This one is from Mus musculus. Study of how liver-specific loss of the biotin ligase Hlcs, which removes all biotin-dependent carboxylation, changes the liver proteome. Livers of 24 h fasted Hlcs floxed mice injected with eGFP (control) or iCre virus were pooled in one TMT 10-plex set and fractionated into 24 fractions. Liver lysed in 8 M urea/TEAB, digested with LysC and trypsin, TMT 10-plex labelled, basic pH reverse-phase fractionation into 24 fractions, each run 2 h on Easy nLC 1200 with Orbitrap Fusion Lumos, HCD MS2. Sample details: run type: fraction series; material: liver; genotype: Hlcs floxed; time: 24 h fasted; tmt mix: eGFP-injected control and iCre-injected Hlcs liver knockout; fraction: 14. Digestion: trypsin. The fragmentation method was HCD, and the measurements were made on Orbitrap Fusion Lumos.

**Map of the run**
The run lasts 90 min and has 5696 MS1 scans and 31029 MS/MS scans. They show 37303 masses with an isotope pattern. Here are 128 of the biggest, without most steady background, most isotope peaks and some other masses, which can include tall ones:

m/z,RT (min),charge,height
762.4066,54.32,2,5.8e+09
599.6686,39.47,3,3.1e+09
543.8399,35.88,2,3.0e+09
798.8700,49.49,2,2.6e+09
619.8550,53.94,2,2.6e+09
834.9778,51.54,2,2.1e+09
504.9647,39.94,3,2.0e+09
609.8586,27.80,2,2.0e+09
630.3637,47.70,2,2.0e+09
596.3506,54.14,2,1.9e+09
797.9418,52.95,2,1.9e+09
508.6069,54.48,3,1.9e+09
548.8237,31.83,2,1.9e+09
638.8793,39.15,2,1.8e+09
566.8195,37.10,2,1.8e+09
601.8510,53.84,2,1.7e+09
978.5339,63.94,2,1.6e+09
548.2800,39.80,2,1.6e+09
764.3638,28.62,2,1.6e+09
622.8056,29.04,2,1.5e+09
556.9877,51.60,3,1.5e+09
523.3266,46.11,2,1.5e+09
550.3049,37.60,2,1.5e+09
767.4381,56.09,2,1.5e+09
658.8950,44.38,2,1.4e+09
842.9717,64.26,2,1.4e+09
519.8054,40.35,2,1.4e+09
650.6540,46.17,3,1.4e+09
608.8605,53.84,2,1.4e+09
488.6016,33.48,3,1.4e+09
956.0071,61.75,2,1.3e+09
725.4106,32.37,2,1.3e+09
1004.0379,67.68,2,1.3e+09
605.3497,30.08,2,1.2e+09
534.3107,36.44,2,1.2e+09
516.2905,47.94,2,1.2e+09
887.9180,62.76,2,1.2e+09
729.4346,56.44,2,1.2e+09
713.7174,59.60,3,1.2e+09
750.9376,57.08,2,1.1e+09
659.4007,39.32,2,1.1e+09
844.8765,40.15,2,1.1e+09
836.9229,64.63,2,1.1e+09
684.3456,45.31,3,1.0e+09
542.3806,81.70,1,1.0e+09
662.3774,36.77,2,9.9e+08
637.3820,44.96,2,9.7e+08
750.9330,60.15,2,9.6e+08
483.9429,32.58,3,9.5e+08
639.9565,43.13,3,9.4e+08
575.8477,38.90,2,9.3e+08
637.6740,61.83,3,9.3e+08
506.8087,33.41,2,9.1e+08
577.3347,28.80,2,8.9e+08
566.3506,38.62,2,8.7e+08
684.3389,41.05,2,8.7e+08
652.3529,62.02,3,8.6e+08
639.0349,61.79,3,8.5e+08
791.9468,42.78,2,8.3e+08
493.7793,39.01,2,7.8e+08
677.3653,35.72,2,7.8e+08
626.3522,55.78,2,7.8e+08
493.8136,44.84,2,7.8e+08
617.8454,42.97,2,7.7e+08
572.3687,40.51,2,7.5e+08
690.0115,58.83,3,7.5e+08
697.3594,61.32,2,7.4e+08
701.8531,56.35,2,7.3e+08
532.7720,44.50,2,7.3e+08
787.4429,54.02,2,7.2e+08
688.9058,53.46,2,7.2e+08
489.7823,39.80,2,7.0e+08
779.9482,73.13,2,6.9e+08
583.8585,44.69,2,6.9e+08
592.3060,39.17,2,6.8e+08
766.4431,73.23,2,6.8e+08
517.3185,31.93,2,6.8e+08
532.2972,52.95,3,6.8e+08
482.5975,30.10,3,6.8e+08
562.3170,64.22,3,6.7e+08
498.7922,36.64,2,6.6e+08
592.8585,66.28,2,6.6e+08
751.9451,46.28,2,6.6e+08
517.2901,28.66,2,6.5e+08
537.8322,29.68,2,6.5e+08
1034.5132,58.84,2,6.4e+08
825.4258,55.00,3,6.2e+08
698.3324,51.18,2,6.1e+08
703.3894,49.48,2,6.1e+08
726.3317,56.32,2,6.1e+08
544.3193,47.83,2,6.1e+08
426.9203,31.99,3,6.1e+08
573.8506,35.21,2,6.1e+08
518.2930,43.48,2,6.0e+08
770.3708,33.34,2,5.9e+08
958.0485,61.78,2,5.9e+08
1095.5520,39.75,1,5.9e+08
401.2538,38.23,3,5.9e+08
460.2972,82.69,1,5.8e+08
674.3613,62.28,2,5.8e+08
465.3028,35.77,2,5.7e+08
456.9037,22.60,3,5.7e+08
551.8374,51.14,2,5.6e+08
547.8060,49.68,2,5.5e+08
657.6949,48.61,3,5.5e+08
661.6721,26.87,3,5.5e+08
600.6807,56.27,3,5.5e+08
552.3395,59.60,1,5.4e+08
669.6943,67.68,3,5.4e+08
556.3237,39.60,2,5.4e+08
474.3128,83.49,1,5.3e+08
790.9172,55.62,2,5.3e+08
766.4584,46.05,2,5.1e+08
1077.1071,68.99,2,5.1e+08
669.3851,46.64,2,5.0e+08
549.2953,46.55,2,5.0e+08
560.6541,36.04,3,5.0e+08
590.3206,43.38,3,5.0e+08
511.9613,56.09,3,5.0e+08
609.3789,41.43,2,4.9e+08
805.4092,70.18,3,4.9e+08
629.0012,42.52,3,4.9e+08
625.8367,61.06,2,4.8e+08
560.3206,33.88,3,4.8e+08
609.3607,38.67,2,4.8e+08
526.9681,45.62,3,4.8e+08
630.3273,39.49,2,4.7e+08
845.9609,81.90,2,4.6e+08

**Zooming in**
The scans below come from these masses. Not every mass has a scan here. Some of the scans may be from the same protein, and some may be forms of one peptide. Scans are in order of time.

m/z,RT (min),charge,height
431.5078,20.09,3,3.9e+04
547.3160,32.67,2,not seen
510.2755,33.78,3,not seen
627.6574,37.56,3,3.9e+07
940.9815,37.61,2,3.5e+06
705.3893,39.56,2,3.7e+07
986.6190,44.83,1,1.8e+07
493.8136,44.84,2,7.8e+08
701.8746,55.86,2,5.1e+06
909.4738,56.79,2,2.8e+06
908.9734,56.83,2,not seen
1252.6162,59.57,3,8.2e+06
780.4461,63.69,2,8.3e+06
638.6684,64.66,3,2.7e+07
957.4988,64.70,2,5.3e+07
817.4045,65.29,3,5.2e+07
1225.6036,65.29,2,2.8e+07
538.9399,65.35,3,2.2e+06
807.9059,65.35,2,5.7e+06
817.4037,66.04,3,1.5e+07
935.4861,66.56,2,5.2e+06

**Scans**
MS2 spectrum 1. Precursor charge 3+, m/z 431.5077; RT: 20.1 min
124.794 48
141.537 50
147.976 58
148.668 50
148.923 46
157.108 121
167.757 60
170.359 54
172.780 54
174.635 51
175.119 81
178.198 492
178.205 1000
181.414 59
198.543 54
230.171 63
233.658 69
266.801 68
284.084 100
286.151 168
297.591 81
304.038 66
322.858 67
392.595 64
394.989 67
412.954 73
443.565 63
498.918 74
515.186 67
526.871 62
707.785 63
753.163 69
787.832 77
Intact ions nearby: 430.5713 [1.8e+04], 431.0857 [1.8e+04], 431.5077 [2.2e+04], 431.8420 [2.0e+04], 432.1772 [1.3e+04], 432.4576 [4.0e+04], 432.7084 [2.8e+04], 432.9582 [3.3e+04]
Interpretation: unidentified

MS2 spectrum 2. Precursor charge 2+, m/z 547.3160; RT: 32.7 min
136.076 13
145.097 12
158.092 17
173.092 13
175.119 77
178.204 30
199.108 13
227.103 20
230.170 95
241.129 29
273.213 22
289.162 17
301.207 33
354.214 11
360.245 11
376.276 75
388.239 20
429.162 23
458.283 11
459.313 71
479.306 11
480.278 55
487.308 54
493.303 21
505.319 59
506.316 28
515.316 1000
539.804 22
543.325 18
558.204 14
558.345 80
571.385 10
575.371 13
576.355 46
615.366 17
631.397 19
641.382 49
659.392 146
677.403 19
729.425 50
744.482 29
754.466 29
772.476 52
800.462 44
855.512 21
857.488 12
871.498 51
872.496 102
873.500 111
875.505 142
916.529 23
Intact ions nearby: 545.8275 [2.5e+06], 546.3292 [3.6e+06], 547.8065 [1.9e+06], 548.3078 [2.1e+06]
Interpretation: (tmt)-ASVATLM(ox)R
Conf.: 99%
Protein: Unconventional myosin-Ib (Myo1b, P46735)
Fragment ions:
175.12  y1
301.21  b1
388.24  b2
487.31  b3
558.35  b4
659.39  b5
772.48  b6
158.09  y1-NH3
543.33  y5-CH4SO
729.43  y7-CH4SO
641.38  b5-H2O
754.47  b6-H2O
855.51  b7-CH4SO
273.21  a1
360.25  a2
459.31  a3
631.40  a5
744.48  a6
515.32  parent-CH4SO^2
230.17  intact tag

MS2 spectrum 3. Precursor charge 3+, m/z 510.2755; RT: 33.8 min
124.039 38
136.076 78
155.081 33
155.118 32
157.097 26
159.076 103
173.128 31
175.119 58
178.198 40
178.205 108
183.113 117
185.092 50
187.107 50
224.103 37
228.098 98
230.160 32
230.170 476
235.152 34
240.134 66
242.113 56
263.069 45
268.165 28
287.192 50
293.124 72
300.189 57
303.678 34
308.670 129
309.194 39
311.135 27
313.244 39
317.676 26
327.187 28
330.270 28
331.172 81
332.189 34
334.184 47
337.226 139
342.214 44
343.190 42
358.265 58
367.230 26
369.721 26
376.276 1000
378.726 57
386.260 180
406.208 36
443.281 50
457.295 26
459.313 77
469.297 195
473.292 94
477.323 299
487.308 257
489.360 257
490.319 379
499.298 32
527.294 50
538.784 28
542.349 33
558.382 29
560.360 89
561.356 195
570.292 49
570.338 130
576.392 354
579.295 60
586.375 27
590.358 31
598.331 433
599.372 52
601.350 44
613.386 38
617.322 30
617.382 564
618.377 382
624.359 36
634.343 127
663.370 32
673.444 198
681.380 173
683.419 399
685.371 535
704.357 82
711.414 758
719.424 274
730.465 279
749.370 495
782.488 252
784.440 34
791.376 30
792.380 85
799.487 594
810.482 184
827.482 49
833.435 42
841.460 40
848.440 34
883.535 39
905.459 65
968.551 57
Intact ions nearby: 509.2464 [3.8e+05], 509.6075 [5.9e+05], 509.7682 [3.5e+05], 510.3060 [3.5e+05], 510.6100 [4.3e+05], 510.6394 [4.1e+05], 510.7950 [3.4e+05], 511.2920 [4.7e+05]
Interpretation: (tmt)-GVTM(ox)DVGM(ox)TK(tmt)
Conf.: 99%
Protein: HBS1-like protein (Hbs1l, Q69ZS7)
Fragment ions:
376.28  y1
477.32  y2
624.36  y3
681.38  y4
287.19  b1
386.26  b2
487.31  b3
634.34  b4
749.37  b5
848.44  b6
905.46  b7
230.16  y2-H2O^2
560.36  y3-CH4SO
303.68  y3-H2O^2
617.38  y4-CH4SO
663.37  y4-H2O
332.19  y4-H2O^2
469.30  b3-H2O
685.37  b5-CH4SO
784.44  b6-CH4SO
841.46  b7-CH4SO
358.27  a2
459.31  a3
230.17  intact tag

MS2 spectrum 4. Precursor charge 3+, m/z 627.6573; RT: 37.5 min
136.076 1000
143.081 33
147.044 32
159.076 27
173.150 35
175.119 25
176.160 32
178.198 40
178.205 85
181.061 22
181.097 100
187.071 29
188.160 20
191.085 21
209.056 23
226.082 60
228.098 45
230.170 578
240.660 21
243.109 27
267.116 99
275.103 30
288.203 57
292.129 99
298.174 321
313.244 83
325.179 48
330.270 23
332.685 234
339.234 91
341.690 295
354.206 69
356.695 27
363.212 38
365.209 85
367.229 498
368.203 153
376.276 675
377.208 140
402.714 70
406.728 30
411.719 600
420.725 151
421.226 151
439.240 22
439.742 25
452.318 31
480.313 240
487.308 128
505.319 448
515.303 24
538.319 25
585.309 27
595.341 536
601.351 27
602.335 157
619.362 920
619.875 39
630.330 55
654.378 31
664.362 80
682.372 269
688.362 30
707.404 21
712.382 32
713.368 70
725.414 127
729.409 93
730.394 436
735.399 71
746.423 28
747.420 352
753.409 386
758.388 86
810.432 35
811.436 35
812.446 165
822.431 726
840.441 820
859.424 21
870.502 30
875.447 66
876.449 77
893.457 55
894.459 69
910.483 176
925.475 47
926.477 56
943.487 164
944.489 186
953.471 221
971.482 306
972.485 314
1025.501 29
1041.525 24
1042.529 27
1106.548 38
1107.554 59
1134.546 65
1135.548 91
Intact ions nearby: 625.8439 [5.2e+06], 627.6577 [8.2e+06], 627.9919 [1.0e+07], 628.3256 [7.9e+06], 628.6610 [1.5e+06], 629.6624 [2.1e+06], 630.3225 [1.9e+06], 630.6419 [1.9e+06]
Interpretation: (tmt)-HIDSASMYQNEK(tmt)
Conf.: 99%
Protein: Estradiol 17 beta-dehydrogenase 5 (Akr1c6, P70694)
Fragment ions:
376.28  y1
505.32  y2
619.36  y3
747.42  y4
910.48  y5
1041.53  y6
367.23  b1
480.31  b2
240.66  b2^2
595.34  b3
298.17  b3^2
682.37  b4
341.69  b4^2
753.41  b5
377.21  b5^2
840.44  b6
420.73  b6^2
971.48  b7
1134.55  b8
487.31  y2-H2O
601.35  y3-H2O
602.34  y3-NH3
729.41  y4-H2O
730.39  y4-NH3
365.21  y4-H2O^2
893.46  y5-NH3
664.36  b4-H2O
332.69  b4-H2O^2
735.40  b5-H2O
368.20  b5-H2O^2
822.43  b6-H2O
411.72  b6-H2O^2
953.47  b7-H2O
339.23  a1
452.32  a2
654.38  a4
725.41  a5
812.45  a6
943.49  a7
1106.55  a8
159.08  internal-SA
243.11  internal-QN
292.13  internal-YQ
136.08  imm(Y)
230.17  intact tag
421.23  b6^2 iso1
944.49  a7 iso1
972.49  b7 iso1
1042.53  y6 iso1
1135.55  b8 iso1

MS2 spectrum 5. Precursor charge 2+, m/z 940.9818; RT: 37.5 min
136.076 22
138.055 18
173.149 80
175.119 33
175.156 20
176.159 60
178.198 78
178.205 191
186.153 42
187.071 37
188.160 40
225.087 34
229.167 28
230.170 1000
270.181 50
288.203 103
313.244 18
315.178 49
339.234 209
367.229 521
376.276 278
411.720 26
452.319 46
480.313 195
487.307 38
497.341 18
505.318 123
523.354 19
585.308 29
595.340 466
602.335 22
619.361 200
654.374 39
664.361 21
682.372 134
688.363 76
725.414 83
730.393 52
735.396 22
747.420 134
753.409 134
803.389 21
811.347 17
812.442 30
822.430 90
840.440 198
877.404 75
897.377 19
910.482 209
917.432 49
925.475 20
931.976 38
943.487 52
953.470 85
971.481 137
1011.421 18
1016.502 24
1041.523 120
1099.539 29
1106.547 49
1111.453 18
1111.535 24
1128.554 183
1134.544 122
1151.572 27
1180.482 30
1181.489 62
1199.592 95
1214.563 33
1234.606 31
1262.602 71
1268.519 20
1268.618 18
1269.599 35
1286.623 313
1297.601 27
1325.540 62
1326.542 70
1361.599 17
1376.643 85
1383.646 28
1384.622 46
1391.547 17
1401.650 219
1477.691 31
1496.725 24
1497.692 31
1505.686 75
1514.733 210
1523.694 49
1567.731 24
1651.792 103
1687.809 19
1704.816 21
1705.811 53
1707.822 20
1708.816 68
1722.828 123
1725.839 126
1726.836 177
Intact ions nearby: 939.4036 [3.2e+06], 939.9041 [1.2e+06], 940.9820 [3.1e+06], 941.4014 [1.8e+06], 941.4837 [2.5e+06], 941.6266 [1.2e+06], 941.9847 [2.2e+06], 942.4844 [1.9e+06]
Same neutral mass as scan 4, in a different charge state and at about the same time. Recurring here: that scan's b7, b8, y1, y2, y3, y4, y5 and y6.
Interpretation: (tmt)-HIDSASMYQNEK(tmt)
Conf.: 99%
Protein: Estradiol 17 beta-dehydrogenase 5 (Akr1c6, P70694)
Fragment ions:
376.28  y1
505.32  y2
619.36  y3
747.42  y4
910.48  y5
1041.52  y6
1128.55  y7
1199.59  y8
1286.62  y9
1401.65  y10
1514.73  y11
367.23  b1
480.31  b2
595.34  b3
682.37  b4
753.41  b5
840.44  b6
971.48  b7
1134.54  b8
1262.60  b9
1376.64  b10
1505.69  b11
487.31  y2-H2O
602.34  y3-NH3
730.39  y4-NH3
1111.54  y7-NH3
1268.62  y9-H2O
1269.60  y9-NH3
1383.65  y10-H2O
1384.62  y10-NH3
1496.73  y11-H2O
664.36  b4-H2O
735.40  b5-H2O
822.43  b6-H2O
411.72  b6-H2O^2
953.47  b7-H2O
339.23  a1
452.32  a2
654.37  a4
725.41  a5
812.44  a6
943.49  a7
1106.55  a8
1234.61  a9
1477.69  a11
931.98  parent-H2O^2
136.08  imm(Y)
230.17  intact tag

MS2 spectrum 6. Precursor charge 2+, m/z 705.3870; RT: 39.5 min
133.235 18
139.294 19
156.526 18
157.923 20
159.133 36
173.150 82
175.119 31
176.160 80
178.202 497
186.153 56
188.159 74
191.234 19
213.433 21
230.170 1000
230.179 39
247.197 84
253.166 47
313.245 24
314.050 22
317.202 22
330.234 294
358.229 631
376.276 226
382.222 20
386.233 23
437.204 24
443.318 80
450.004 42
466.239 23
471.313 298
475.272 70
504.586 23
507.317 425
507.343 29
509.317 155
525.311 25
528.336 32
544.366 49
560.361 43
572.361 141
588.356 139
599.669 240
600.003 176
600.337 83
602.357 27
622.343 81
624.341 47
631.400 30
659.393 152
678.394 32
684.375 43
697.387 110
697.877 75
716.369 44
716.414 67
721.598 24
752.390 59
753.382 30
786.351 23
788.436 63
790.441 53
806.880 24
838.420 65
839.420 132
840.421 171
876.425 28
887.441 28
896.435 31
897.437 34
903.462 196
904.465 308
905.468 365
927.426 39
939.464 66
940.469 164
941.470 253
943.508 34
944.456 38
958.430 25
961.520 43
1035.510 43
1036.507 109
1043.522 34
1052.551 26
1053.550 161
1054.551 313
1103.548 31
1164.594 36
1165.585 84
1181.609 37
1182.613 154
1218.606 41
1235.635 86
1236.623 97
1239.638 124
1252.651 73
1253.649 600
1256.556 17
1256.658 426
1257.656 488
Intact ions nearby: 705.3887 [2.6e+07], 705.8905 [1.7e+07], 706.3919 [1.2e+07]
Interpretation: (tmt)-QLTSEDMK(tmt)
Conf.: 99%
Protein: Estradiol 17 beta-dehydrogenase 5 (Akr1c6, P70694)
Fragment ions:
376.28  y1
507.32  y2
622.34  y3
838.42  y5
939.46  y6
1052.55  y7
358.23  b1
471.31  b2
572.36  b3
659.39  b4
788.44  b5
903.46  b6
330.23  a1
443.32  a2
544.37  a3
631.40  a4
230.17  intact tag

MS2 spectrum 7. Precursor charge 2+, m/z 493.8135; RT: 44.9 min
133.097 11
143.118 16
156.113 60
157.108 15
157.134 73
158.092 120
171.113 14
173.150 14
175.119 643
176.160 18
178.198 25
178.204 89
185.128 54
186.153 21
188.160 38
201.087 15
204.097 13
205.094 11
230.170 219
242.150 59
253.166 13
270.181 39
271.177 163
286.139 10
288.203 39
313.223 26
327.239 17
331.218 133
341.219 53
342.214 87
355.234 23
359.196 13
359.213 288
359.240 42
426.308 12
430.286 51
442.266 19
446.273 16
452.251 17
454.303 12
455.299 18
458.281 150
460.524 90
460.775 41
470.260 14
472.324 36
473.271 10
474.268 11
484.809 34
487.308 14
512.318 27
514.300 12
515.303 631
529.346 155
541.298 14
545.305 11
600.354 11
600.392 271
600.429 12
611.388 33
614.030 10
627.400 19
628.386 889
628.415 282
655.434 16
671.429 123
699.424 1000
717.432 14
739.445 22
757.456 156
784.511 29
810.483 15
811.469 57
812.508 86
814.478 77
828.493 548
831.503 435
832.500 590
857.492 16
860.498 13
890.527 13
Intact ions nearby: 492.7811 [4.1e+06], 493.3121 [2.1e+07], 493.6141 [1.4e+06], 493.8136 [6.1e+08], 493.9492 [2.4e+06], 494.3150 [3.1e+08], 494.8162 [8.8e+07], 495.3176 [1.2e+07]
Interpretation: (tmt)-EVGLAIR
Conf.: 98%
Protein: Estradiol 17 beta-dehydrogenase 5 (Akr1c6, P70694) (or a close relative)
Fragment ions:
175.12  y1
288.20  y2
359.24  y3
472.32  y4
529.35  y5
628.42  y6
359.21  b1
458.28  b2
515.30  b3
628.39  b4
699.42  b5
812.51  b6
157.11  y1-H2O
158.09  y1-NH3
271.18  y2-NH3
342.21  y3-NH3
455.30  y4-NH3
512.32  y5-NH3
611.39  y6-NH3
331.22  a1
430.29  a2
487.31  a3
600.39  a4
671.43  a5
784.51  a6
484.81  parent-H2O^2
143.12  internal-GL-CO
157.13  internal-LA-CO
171.11  internal-GL
185.13  internal-LA
242.15  internal-GLA
270.18  internal-VGL
341.22  internal-VGLA
355.23  internal-GLAI
230.17  intact tag

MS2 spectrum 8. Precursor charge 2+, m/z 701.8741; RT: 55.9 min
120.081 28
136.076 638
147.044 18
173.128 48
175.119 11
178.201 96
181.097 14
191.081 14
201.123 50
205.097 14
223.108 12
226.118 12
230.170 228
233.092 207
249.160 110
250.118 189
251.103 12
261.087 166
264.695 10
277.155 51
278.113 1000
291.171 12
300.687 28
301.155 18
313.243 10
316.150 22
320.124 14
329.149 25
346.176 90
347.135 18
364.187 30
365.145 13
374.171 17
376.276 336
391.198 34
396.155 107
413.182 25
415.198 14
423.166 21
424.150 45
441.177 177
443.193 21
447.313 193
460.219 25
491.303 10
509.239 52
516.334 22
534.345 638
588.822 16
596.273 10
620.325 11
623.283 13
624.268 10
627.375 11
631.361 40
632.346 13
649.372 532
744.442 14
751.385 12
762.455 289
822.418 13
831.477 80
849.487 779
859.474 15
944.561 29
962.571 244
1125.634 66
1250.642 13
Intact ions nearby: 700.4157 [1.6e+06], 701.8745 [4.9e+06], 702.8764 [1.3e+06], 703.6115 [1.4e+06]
Interpretation: YNYLSLDSAK(tmt)
Conf.: 99%
Protein: Unconventional myosin-Ib (Myo1b, P46735)
Fragment ions:
376.28  y1
447.31  y2
534.35  y3
649.37  y4
762.46  y5
849.49  y6
962.57  y7
1125.63  y8
278.11  b2
441.18  b3
516.33  y3-H2O
631.36  y4-H2O
632.35  y4-NH3
744.44  y5-H2O
831.48  y6-H2O
944.56  y7-H2O
261.09  b2-NH3
423.17  b3-H2O
424.15  b3-NH3
623.28  b5-H2O
624.27  b5-NH3
250.12  a2
413.18  a3
173.13  internal-LS-CO
201.12  internal-LS
249.16  internal-YL-CO
277.16  internal-YL
316.15  internal-SLD
346.18  internal-YLS-H2O
364.19  internal-YLS
391.20  internal-NYL
136.08  imm(Y)
230.17  intact tag

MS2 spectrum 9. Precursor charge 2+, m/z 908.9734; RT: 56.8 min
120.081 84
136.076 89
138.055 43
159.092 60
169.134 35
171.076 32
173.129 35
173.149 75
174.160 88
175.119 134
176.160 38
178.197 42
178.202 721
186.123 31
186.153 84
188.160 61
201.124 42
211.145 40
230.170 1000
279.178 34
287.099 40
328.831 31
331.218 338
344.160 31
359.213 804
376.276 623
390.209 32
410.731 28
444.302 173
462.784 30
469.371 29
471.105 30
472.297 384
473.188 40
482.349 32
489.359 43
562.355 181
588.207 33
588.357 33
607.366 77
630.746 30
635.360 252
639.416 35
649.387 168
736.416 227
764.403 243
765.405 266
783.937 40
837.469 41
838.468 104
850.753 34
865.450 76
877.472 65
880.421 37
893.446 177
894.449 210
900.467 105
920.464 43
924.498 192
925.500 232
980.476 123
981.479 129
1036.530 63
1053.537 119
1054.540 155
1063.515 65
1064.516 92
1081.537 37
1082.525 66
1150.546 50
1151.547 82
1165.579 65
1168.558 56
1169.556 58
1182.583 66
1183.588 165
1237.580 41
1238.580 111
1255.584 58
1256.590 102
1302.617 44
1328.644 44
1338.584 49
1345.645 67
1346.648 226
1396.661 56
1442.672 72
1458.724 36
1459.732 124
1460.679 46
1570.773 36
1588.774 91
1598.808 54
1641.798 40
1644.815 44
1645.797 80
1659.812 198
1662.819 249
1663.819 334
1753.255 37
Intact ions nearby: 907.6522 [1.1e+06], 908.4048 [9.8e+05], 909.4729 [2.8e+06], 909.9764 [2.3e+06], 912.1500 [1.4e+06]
Interpretation: (tmt)-EIYEESTSSWK(tmt)
Conf.: 99%
Protein: Molybdopterin synthase catalytic subunit (Mocs2, Q9Z223)
Fragment ions:
376.28  y1
562.36  y2
649.39  y3
736.42  y4
837.47  y5
924.50  y6
1053.54  y7
1182.58  y8
1345.65  y9
1458.72  y10
359.21  b1
472.30  b2
635.36  b3
764.40  b4
893.45  b5
980.48  b6
1168.56  b8
1255.58  b9
1063.52  b7-H2O
1150.55  b8-H2O
1237.58  b9-H2O
331.22  a1
444.30  a2
607.37  a3
865.45  a5
900.47  parent-NH3^2
136.08  imm(Y)
159.09  imm(W)
230.17  intact tag
981.48  b6 iso1
1054.54  y7 iso1
1169.56  b8 iso1

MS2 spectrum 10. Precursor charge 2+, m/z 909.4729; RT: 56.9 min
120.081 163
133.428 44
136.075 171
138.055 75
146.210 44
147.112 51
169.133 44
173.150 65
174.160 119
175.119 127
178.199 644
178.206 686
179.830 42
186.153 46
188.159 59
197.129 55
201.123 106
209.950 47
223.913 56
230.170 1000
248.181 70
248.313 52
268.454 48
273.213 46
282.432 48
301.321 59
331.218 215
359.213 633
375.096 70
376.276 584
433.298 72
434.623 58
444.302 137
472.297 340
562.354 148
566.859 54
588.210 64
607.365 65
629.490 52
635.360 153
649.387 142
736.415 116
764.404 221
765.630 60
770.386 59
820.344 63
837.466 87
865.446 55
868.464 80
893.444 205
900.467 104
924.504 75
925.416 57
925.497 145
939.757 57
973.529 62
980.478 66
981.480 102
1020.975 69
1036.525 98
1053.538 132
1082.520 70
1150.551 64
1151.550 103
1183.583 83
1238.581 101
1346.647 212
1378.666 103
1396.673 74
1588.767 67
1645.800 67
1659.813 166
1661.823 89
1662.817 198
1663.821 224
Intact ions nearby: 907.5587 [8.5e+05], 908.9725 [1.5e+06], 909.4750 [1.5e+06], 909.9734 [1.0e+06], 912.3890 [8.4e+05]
Interpretation: (tmt)-EIYEESTSSWK(tmt) at M+1
Conf.: 99%
Protein: Molybdopterin synthase catalytic subunit (Mocs2, Q9Z223)
Fragment ions:
376.28  y1
562.35  y2
649.39  y3
736.42  y4
837.47  y5
924.50  y6
1053.54  y7
359.21  b1
472.30  b2
635.36  b3
764.40  b4
893.44  b5
980.48  b6
1150.55  b8-H2O
331.22  a1
444.30  a2
607.37  a3
865.45  a5
900.47  parent-NH3^2
136.08  imm(Y)
230.17  intact tag
981.48  b6 iso1
1151.55  b8-H2O iso1

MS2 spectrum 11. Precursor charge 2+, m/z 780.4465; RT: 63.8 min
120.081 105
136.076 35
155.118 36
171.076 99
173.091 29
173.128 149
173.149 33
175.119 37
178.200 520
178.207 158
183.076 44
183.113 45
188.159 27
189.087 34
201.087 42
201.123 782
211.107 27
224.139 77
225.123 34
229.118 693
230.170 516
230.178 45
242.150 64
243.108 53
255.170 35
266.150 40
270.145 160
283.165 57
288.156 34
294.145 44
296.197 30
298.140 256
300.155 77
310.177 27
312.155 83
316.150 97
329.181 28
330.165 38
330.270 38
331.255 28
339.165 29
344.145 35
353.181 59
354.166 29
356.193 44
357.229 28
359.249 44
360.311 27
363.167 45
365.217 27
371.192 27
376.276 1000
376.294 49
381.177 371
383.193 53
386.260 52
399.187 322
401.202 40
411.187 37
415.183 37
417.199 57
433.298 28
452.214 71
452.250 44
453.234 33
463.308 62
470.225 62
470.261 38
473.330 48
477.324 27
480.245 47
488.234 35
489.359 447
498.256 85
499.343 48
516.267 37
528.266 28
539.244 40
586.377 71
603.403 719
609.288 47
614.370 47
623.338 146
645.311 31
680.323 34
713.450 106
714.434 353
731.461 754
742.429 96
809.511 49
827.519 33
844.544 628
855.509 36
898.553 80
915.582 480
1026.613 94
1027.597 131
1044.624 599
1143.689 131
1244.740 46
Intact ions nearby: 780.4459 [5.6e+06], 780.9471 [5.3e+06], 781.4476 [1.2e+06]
Interpretation: DLSTVEALQNLK(tmt)
Conf.: 99%
Protein: Acidic leucine-rich nuclear phosphoprotein 32 family member E (Anp32e, P97822)
Fragment ions:
376.28  y1
489.36  y2
603.40  y3
731.46  y4
844.54  y5
915.58  y6
1044.62  y7
1143.69  y8
1244.74  y9
229.12  b2
316.15  b3
417.20  b4
516.27  b5
645.31  b6
359.25  y1-NH3
586.38  y3-NH3
713.45  y4-H2O
714.43  y4-NH3
827.52  y5-NH3
898.55  y6-NH3
1026.61  y7-H2O
1027.60  y7-NH3
211.11  b2-H2O
298.14  b3-H2O
399.19  b4-H2O
498.26  b5-H2O
201.12  a2
288.16  a3
171.08  internal-ST-H2O
173.09  internal-EA-CO
183.08  internal-EA-H2O
189.09  internal-ST
201.09  internal-EA
242.15  internal-LQ
243.11  internal-QN
300.16  internal-VEA
312.16  internal-TVE-H2O
330.17  internal-TVE
356.19  internal-LQN
401.20  internal-TVEA
230.17  intact tag

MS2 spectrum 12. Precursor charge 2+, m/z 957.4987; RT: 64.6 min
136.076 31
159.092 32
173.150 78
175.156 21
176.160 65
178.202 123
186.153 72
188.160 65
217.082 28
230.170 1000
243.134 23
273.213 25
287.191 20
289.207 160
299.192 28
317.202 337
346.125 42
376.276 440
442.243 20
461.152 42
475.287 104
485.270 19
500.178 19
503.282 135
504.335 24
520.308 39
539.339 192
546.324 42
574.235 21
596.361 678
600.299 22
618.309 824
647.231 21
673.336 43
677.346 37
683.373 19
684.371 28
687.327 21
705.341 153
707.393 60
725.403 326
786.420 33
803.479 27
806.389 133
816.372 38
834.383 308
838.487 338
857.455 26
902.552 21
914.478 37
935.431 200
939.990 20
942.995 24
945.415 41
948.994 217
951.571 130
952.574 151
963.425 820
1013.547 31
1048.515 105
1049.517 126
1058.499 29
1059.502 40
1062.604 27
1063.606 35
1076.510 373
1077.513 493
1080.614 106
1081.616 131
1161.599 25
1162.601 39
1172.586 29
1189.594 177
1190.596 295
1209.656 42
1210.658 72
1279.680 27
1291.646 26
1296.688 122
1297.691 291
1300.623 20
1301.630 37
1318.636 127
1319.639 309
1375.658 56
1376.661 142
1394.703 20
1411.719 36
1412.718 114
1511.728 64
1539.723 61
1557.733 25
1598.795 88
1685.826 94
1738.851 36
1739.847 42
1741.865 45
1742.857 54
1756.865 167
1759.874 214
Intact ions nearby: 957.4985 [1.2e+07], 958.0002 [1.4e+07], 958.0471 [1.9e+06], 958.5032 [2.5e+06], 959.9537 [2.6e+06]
Interpretation: (tmt)-SWDSEEILEGYK(tmt)
Conf.: 99%
Protein: Asparagine--tRNA ligase, cytoplasmic (Nars1, Q8BP47)
Fragment ions:
376.28  y1
539.34  y2
596.36  y3
725.40  y4
838.49  y5
951.57  y6
1080.61  y7
1209.66  y8
1296.69  y9
1411.72  y10
317.20  b1
503.28  b2
618.31  b3
705.34  b4
834.38  b5
963.43  b6
1076.51  b7
1189.59  b8
1318.64  b9
1375.66  b10
707.39  y4-H2O
1062.60  y7-H2O
485.27  b2-H2O
600.30  b3-H2O
687.33  b4-H2O
816.37  b5-H2O
945.42  b6-H2O
1058.50  b7-H2O
1300.62  b9-H2O
289.21  a1
475.29  a2
677.35  a4
806.39  a5
935.43  a6
1048.52  a7
1161.60  a8
217.08  internal-SE
243.13  internal-EI
346.13  internal-SEE
461.15  internal-DSEE
136.08  imm(Y)
159.09  imm(W)
230.17  intact tag
952.57  y6 iso1
1049.52  a7 iso1
1063.61  y7-H2O iso1
1077.51  b7 iso1
1081.62  y7 iso1

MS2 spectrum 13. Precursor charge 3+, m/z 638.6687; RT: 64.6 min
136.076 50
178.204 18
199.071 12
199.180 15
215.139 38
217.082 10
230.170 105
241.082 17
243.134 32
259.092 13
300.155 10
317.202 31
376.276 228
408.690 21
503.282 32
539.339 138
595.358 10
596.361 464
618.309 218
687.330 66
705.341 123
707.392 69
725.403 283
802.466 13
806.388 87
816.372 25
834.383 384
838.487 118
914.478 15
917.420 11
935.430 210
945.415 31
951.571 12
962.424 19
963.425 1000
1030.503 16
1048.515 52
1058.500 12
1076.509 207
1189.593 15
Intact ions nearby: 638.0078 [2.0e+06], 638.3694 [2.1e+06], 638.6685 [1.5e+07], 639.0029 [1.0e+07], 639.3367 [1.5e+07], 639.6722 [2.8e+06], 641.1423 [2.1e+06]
Same neutral mass as scan 12, at another charge and at about the same time. The peaks in common include that scan's b7, b8, y1, y2, y3, y4, y5 and y6.
Interpretation: (tmt)-SWDSEEILEGYK(tmt)
Conf.: 99%
Protein: Asparagine--tRNA ligase, cytoplasmic (Nars1, Q8BP47)
Fragment ions:
376.28  y1
539.34  y2
596.36  y3
725.40  y4
838.49  y5
951.57  y6
317.20  b1
503.28  b2
618.31  b3
705.34  b4
834.38  b5
963.43  b6
1076.51  b7
1189.59  b8
707.39  y4-H2O
687.33  b4-H2O
816.37  b5-H2O
945.42  b6-H2O
1058.50  b7-H2O
806.39  a5
935.43  a6
1048.52  a7
199.07  internal-SE-H2O
215.14  internal-EI-CO
217.08  internal-SE
241.08  internal-EE-H2O
243.13  internal-EI
259.09  internal-EE
300.16  internal-LEG
136.08  imm(Y)
230.17  intact tag

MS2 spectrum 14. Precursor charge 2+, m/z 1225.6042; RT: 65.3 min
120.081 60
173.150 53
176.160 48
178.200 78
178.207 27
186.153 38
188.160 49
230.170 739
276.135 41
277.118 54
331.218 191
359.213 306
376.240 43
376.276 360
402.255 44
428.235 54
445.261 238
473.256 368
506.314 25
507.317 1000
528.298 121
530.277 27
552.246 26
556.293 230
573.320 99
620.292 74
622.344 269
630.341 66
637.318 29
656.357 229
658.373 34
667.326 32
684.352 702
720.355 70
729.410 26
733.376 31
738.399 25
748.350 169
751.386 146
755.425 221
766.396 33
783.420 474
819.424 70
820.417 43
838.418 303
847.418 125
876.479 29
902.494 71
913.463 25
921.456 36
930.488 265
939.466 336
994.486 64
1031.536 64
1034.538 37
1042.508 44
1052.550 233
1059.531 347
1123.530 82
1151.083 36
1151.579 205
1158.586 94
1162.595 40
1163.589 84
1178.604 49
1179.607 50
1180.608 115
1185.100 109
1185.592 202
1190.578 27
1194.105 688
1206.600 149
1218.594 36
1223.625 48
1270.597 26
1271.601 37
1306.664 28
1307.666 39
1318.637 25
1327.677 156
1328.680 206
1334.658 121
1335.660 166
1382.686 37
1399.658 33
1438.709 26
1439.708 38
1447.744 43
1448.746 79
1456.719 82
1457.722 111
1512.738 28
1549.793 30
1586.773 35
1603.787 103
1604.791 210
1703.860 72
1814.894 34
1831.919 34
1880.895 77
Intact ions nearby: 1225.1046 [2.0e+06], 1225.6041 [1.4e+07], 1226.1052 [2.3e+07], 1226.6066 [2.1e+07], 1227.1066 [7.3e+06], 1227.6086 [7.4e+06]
Against scan 6, this peptide measures about 1040.43 Da heavier. Recurring here: scan 6's y1, y2, y3, y5, y6 and y7.
Interpretation: (tmt)-ENM(ox)QVFEFQLTSEDMK(tmt)
Conf.: 99%
Protein: Estradiol 17 beta-dehydrogenase 5 (Akr1c6, P70694)
Fragment ions:
376.28  y1
507.32  y2
622.34  y3
751.39  y4
838.42  y5
939.47  y6
1052.55  y7
1180.61  y8
1327.68  y9
1456.72  y10
1603.79  y11
359.21  b1
473.26  b2
620.29  b3
748.35  b4
847.42  b5
994.49  b6
1123.53  b7
1270.60  b8
733.38  y4-H2O
921.46  y6-H2O
1034.54  y7-H2O
1162.60  y8-H2O
1163.59  y8-NH3
1438.71  y10-H2O
720.36  y10-NH3^2
1586.77  y11-NH3
556.29  b3-CH4SO
684.35  b4-CH4SO
783.42  b5-CH4SO
930.49  b6-CH4SO
1059.53  b7-CH4SO
1206.60  b8-CH4SO
1334.66  b9-CH4SO
1447.74  b10-CH4SO
331.22  a1
445.26  a2
819.42  a5
276.14  internal-FQ
277.12  internal-FE
552.25  internal-FEFQ
120.08  imm(F)
230.17  intact tag
1271.60  b8 iso1
1328.68  y9 iso1
1335.66  b9-CH4SO iso1
1439.71  y10-H2O iso1
1457.72  y10 iso1

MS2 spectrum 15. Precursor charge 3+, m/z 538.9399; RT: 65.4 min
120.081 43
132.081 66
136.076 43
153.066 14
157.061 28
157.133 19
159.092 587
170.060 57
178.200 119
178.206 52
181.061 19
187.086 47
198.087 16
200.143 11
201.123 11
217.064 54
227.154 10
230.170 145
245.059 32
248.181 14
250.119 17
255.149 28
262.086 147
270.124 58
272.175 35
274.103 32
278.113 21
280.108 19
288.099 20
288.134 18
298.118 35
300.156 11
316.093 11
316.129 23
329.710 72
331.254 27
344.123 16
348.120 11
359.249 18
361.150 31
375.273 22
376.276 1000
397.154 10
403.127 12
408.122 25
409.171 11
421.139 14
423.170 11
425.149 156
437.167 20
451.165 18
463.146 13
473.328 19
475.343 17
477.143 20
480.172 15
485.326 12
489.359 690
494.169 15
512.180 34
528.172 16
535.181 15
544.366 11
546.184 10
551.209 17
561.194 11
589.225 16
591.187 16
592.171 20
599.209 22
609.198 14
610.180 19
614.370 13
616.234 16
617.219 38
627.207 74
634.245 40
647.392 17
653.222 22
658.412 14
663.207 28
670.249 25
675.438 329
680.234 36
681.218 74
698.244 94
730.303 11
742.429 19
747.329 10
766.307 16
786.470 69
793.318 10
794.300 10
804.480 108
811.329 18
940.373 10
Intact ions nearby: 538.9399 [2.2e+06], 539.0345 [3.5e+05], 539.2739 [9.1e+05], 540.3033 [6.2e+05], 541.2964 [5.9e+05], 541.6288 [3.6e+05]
Interpretation: M(ox)NYSDAIEWLK(tmt)
Conf.: 99%
Protein: Asparagine--tRNA ligase, cytoplasmic (Nars1, Q8BP47)
Fragment ions:
376.28  y1
489.36  y2
675.44  y3
804.48  y4
262.09  b2
425.15  b3
512.18  b4
627.21  b5
698.24  b6
811.33  b7
940.37  b8
359.25  y1-NH3
658.41  y3-NH3
329.71  y3-NH3^2
786.47  y4-H2O
198.09  b2-CH4SO
245.06  b2-NH3
361.15  b3-CH4SO
408.12  b3-NH3
494.17  b4-H2O
609.20  b5-H2O
610.18  b5-NH3
634.25  b6-CH4SO
680.23  b6-H2O
681.22  b6-NH3
747.33  b7-CH4SO
793.32  b7-H2O
794.30  b7-NH3
397.15  a3
599.21  a5
670.25  a6
250.12  internal-NY-CO
274.10  internal-SDA
278.11  internal-NY
288.13  internal-EW-CO
298.12  internal-EW-H2O
300.16  internal-DAI
316.13  internal-EW
437.17  internal-YSDA
480.17  internal-NYSD
136.08  imm(Y)
159.09  imm(W)
230.17  intact tag

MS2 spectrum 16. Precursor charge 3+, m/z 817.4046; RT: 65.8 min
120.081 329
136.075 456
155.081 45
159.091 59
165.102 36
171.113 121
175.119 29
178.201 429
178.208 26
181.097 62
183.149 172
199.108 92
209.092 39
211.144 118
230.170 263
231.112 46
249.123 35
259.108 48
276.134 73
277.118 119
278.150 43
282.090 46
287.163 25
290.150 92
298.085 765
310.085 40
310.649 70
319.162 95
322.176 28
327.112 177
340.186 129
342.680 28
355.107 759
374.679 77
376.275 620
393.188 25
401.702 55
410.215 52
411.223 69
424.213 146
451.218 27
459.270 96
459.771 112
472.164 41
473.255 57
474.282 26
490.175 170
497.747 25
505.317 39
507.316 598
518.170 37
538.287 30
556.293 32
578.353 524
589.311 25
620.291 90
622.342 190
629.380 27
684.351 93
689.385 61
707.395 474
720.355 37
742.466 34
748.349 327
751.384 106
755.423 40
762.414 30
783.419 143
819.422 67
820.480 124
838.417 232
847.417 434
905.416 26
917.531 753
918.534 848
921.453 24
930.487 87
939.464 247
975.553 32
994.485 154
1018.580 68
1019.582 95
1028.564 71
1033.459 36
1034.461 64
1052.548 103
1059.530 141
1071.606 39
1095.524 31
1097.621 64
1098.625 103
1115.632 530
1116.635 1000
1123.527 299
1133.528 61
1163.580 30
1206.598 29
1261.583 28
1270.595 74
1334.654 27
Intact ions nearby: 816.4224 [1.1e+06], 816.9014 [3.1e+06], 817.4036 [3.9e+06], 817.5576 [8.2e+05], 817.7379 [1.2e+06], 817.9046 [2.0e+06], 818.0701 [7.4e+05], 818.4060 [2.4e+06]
Same neutral mass as scan 14, at another charge. Recurring here: that scan's b8, y1, y2, y3, y4, y5, y6 and y7.
Interpretation: (tmt)-ENM(ox)QVFEFQLTSEDMK(tmt)
Conf.: 99%
Protein: Estradiol 17 beta-dehydrogenase 5 (Akr1c6, P70694)
Fragment ions:
376.28  y1
507.32  y2
622.34  y3
751.38  y4
838.42  y5
939.46  y6
1052.55  y7
473.26  b2
620.29  b3
748.35  b4
847.42  b5
994.49  b6
1123.53  b7
1270.60  b8
921.45  y6-H2O
1163.58  y8-NH3
720.36  y10-NH3^2
556.29  b3-CH4SO
684.35  b4-CH4SO
783.42  b5-CH4SO
930.49  b6-CH4SO
1059.53  b7-CH4SO
1206.60  b8-CH4SO
1334.65  b9-CH4SO
819.42  a5
120.08  imm(F)
230.17  intact tag

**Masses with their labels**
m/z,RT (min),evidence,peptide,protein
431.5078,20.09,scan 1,no label,-
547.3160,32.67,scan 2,(tmt)-ASVATLM(ox)R,Myo1b
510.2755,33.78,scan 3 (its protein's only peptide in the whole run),(tmt)-GVTM(ox)DVGM(ox)TK(tmt),Hbs1l (rests on one peptide)
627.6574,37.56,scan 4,(tmt)-HIDSASMYQNEK(tmt),Akr1c6
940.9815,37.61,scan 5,(tmt)-HIDSASMYQNEK(tmt),Akr1c6
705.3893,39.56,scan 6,(tmt)-QLTSEDMK(tmt),Akr1c6
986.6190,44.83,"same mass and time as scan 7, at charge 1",(tmt)-EVGLAIR,Akr1c6 (or a close relative)
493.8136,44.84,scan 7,(tmt)-EVGLAIR,Akr1c6 (or a close relative)
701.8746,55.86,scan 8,YNYLSLDSAK(tmt),Myo1b
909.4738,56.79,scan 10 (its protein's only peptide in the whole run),(tmt)-EIYEESTSSWK(tmt) at M+1,Mocs2 (rests on one peptide)
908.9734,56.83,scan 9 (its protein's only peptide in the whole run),(tmt)-EIYEESTSSWK(tmt),Mocs2 (rests on one peptide)
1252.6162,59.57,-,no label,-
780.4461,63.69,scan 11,DLSTVEALQNLK(tmt),Anp32e
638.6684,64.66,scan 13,(tmt)-SWDSEEILEGYK(tmt),Nars1
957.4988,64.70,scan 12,(tmt)-SWDSEEILEGYK(tmt),Nars1
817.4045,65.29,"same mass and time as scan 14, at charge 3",(tmt)-ENM(ox)QVFEFQLTSEDMK(tmt),Akr1c6
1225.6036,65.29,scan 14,(tmt)-ENM(ox)QVFEFQLTSEDMK(tmt),Akr1c6
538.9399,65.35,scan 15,M(ox)NYSDAIEWLK(tmt),Nars1
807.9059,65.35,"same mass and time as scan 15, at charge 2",M(ox)NYSDAIEWLK(tmt),Nars1
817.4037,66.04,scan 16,(tmt)-ENM(ox)QVFEFQLTSEDMK(tmt),Akr1c6
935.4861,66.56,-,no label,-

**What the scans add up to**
- Scans 2 and 8: 2 peptides of Unconventional myosin-Ib (Myo1b, P46735). These scans cover residues 232-241 and 576-583 of its 1107 residues.
- Scans 4, 5, 6, 7, 14 and 16: 4 peptides of Estradiol 17 beta-dehydrogenase 5 (Akr1c6, P70694). These scans cover residues 48-66 and 279-294 of its 323 residues. 1 of the peptides could also come from a close relative.
- Scans 12, 13 and 15: 2 peptides of Asparagine--tRNA ligase, cytoplasmic (Nars1, Q8BP47). These scans cover residues 402-412 and 490-501 of its 559 residues.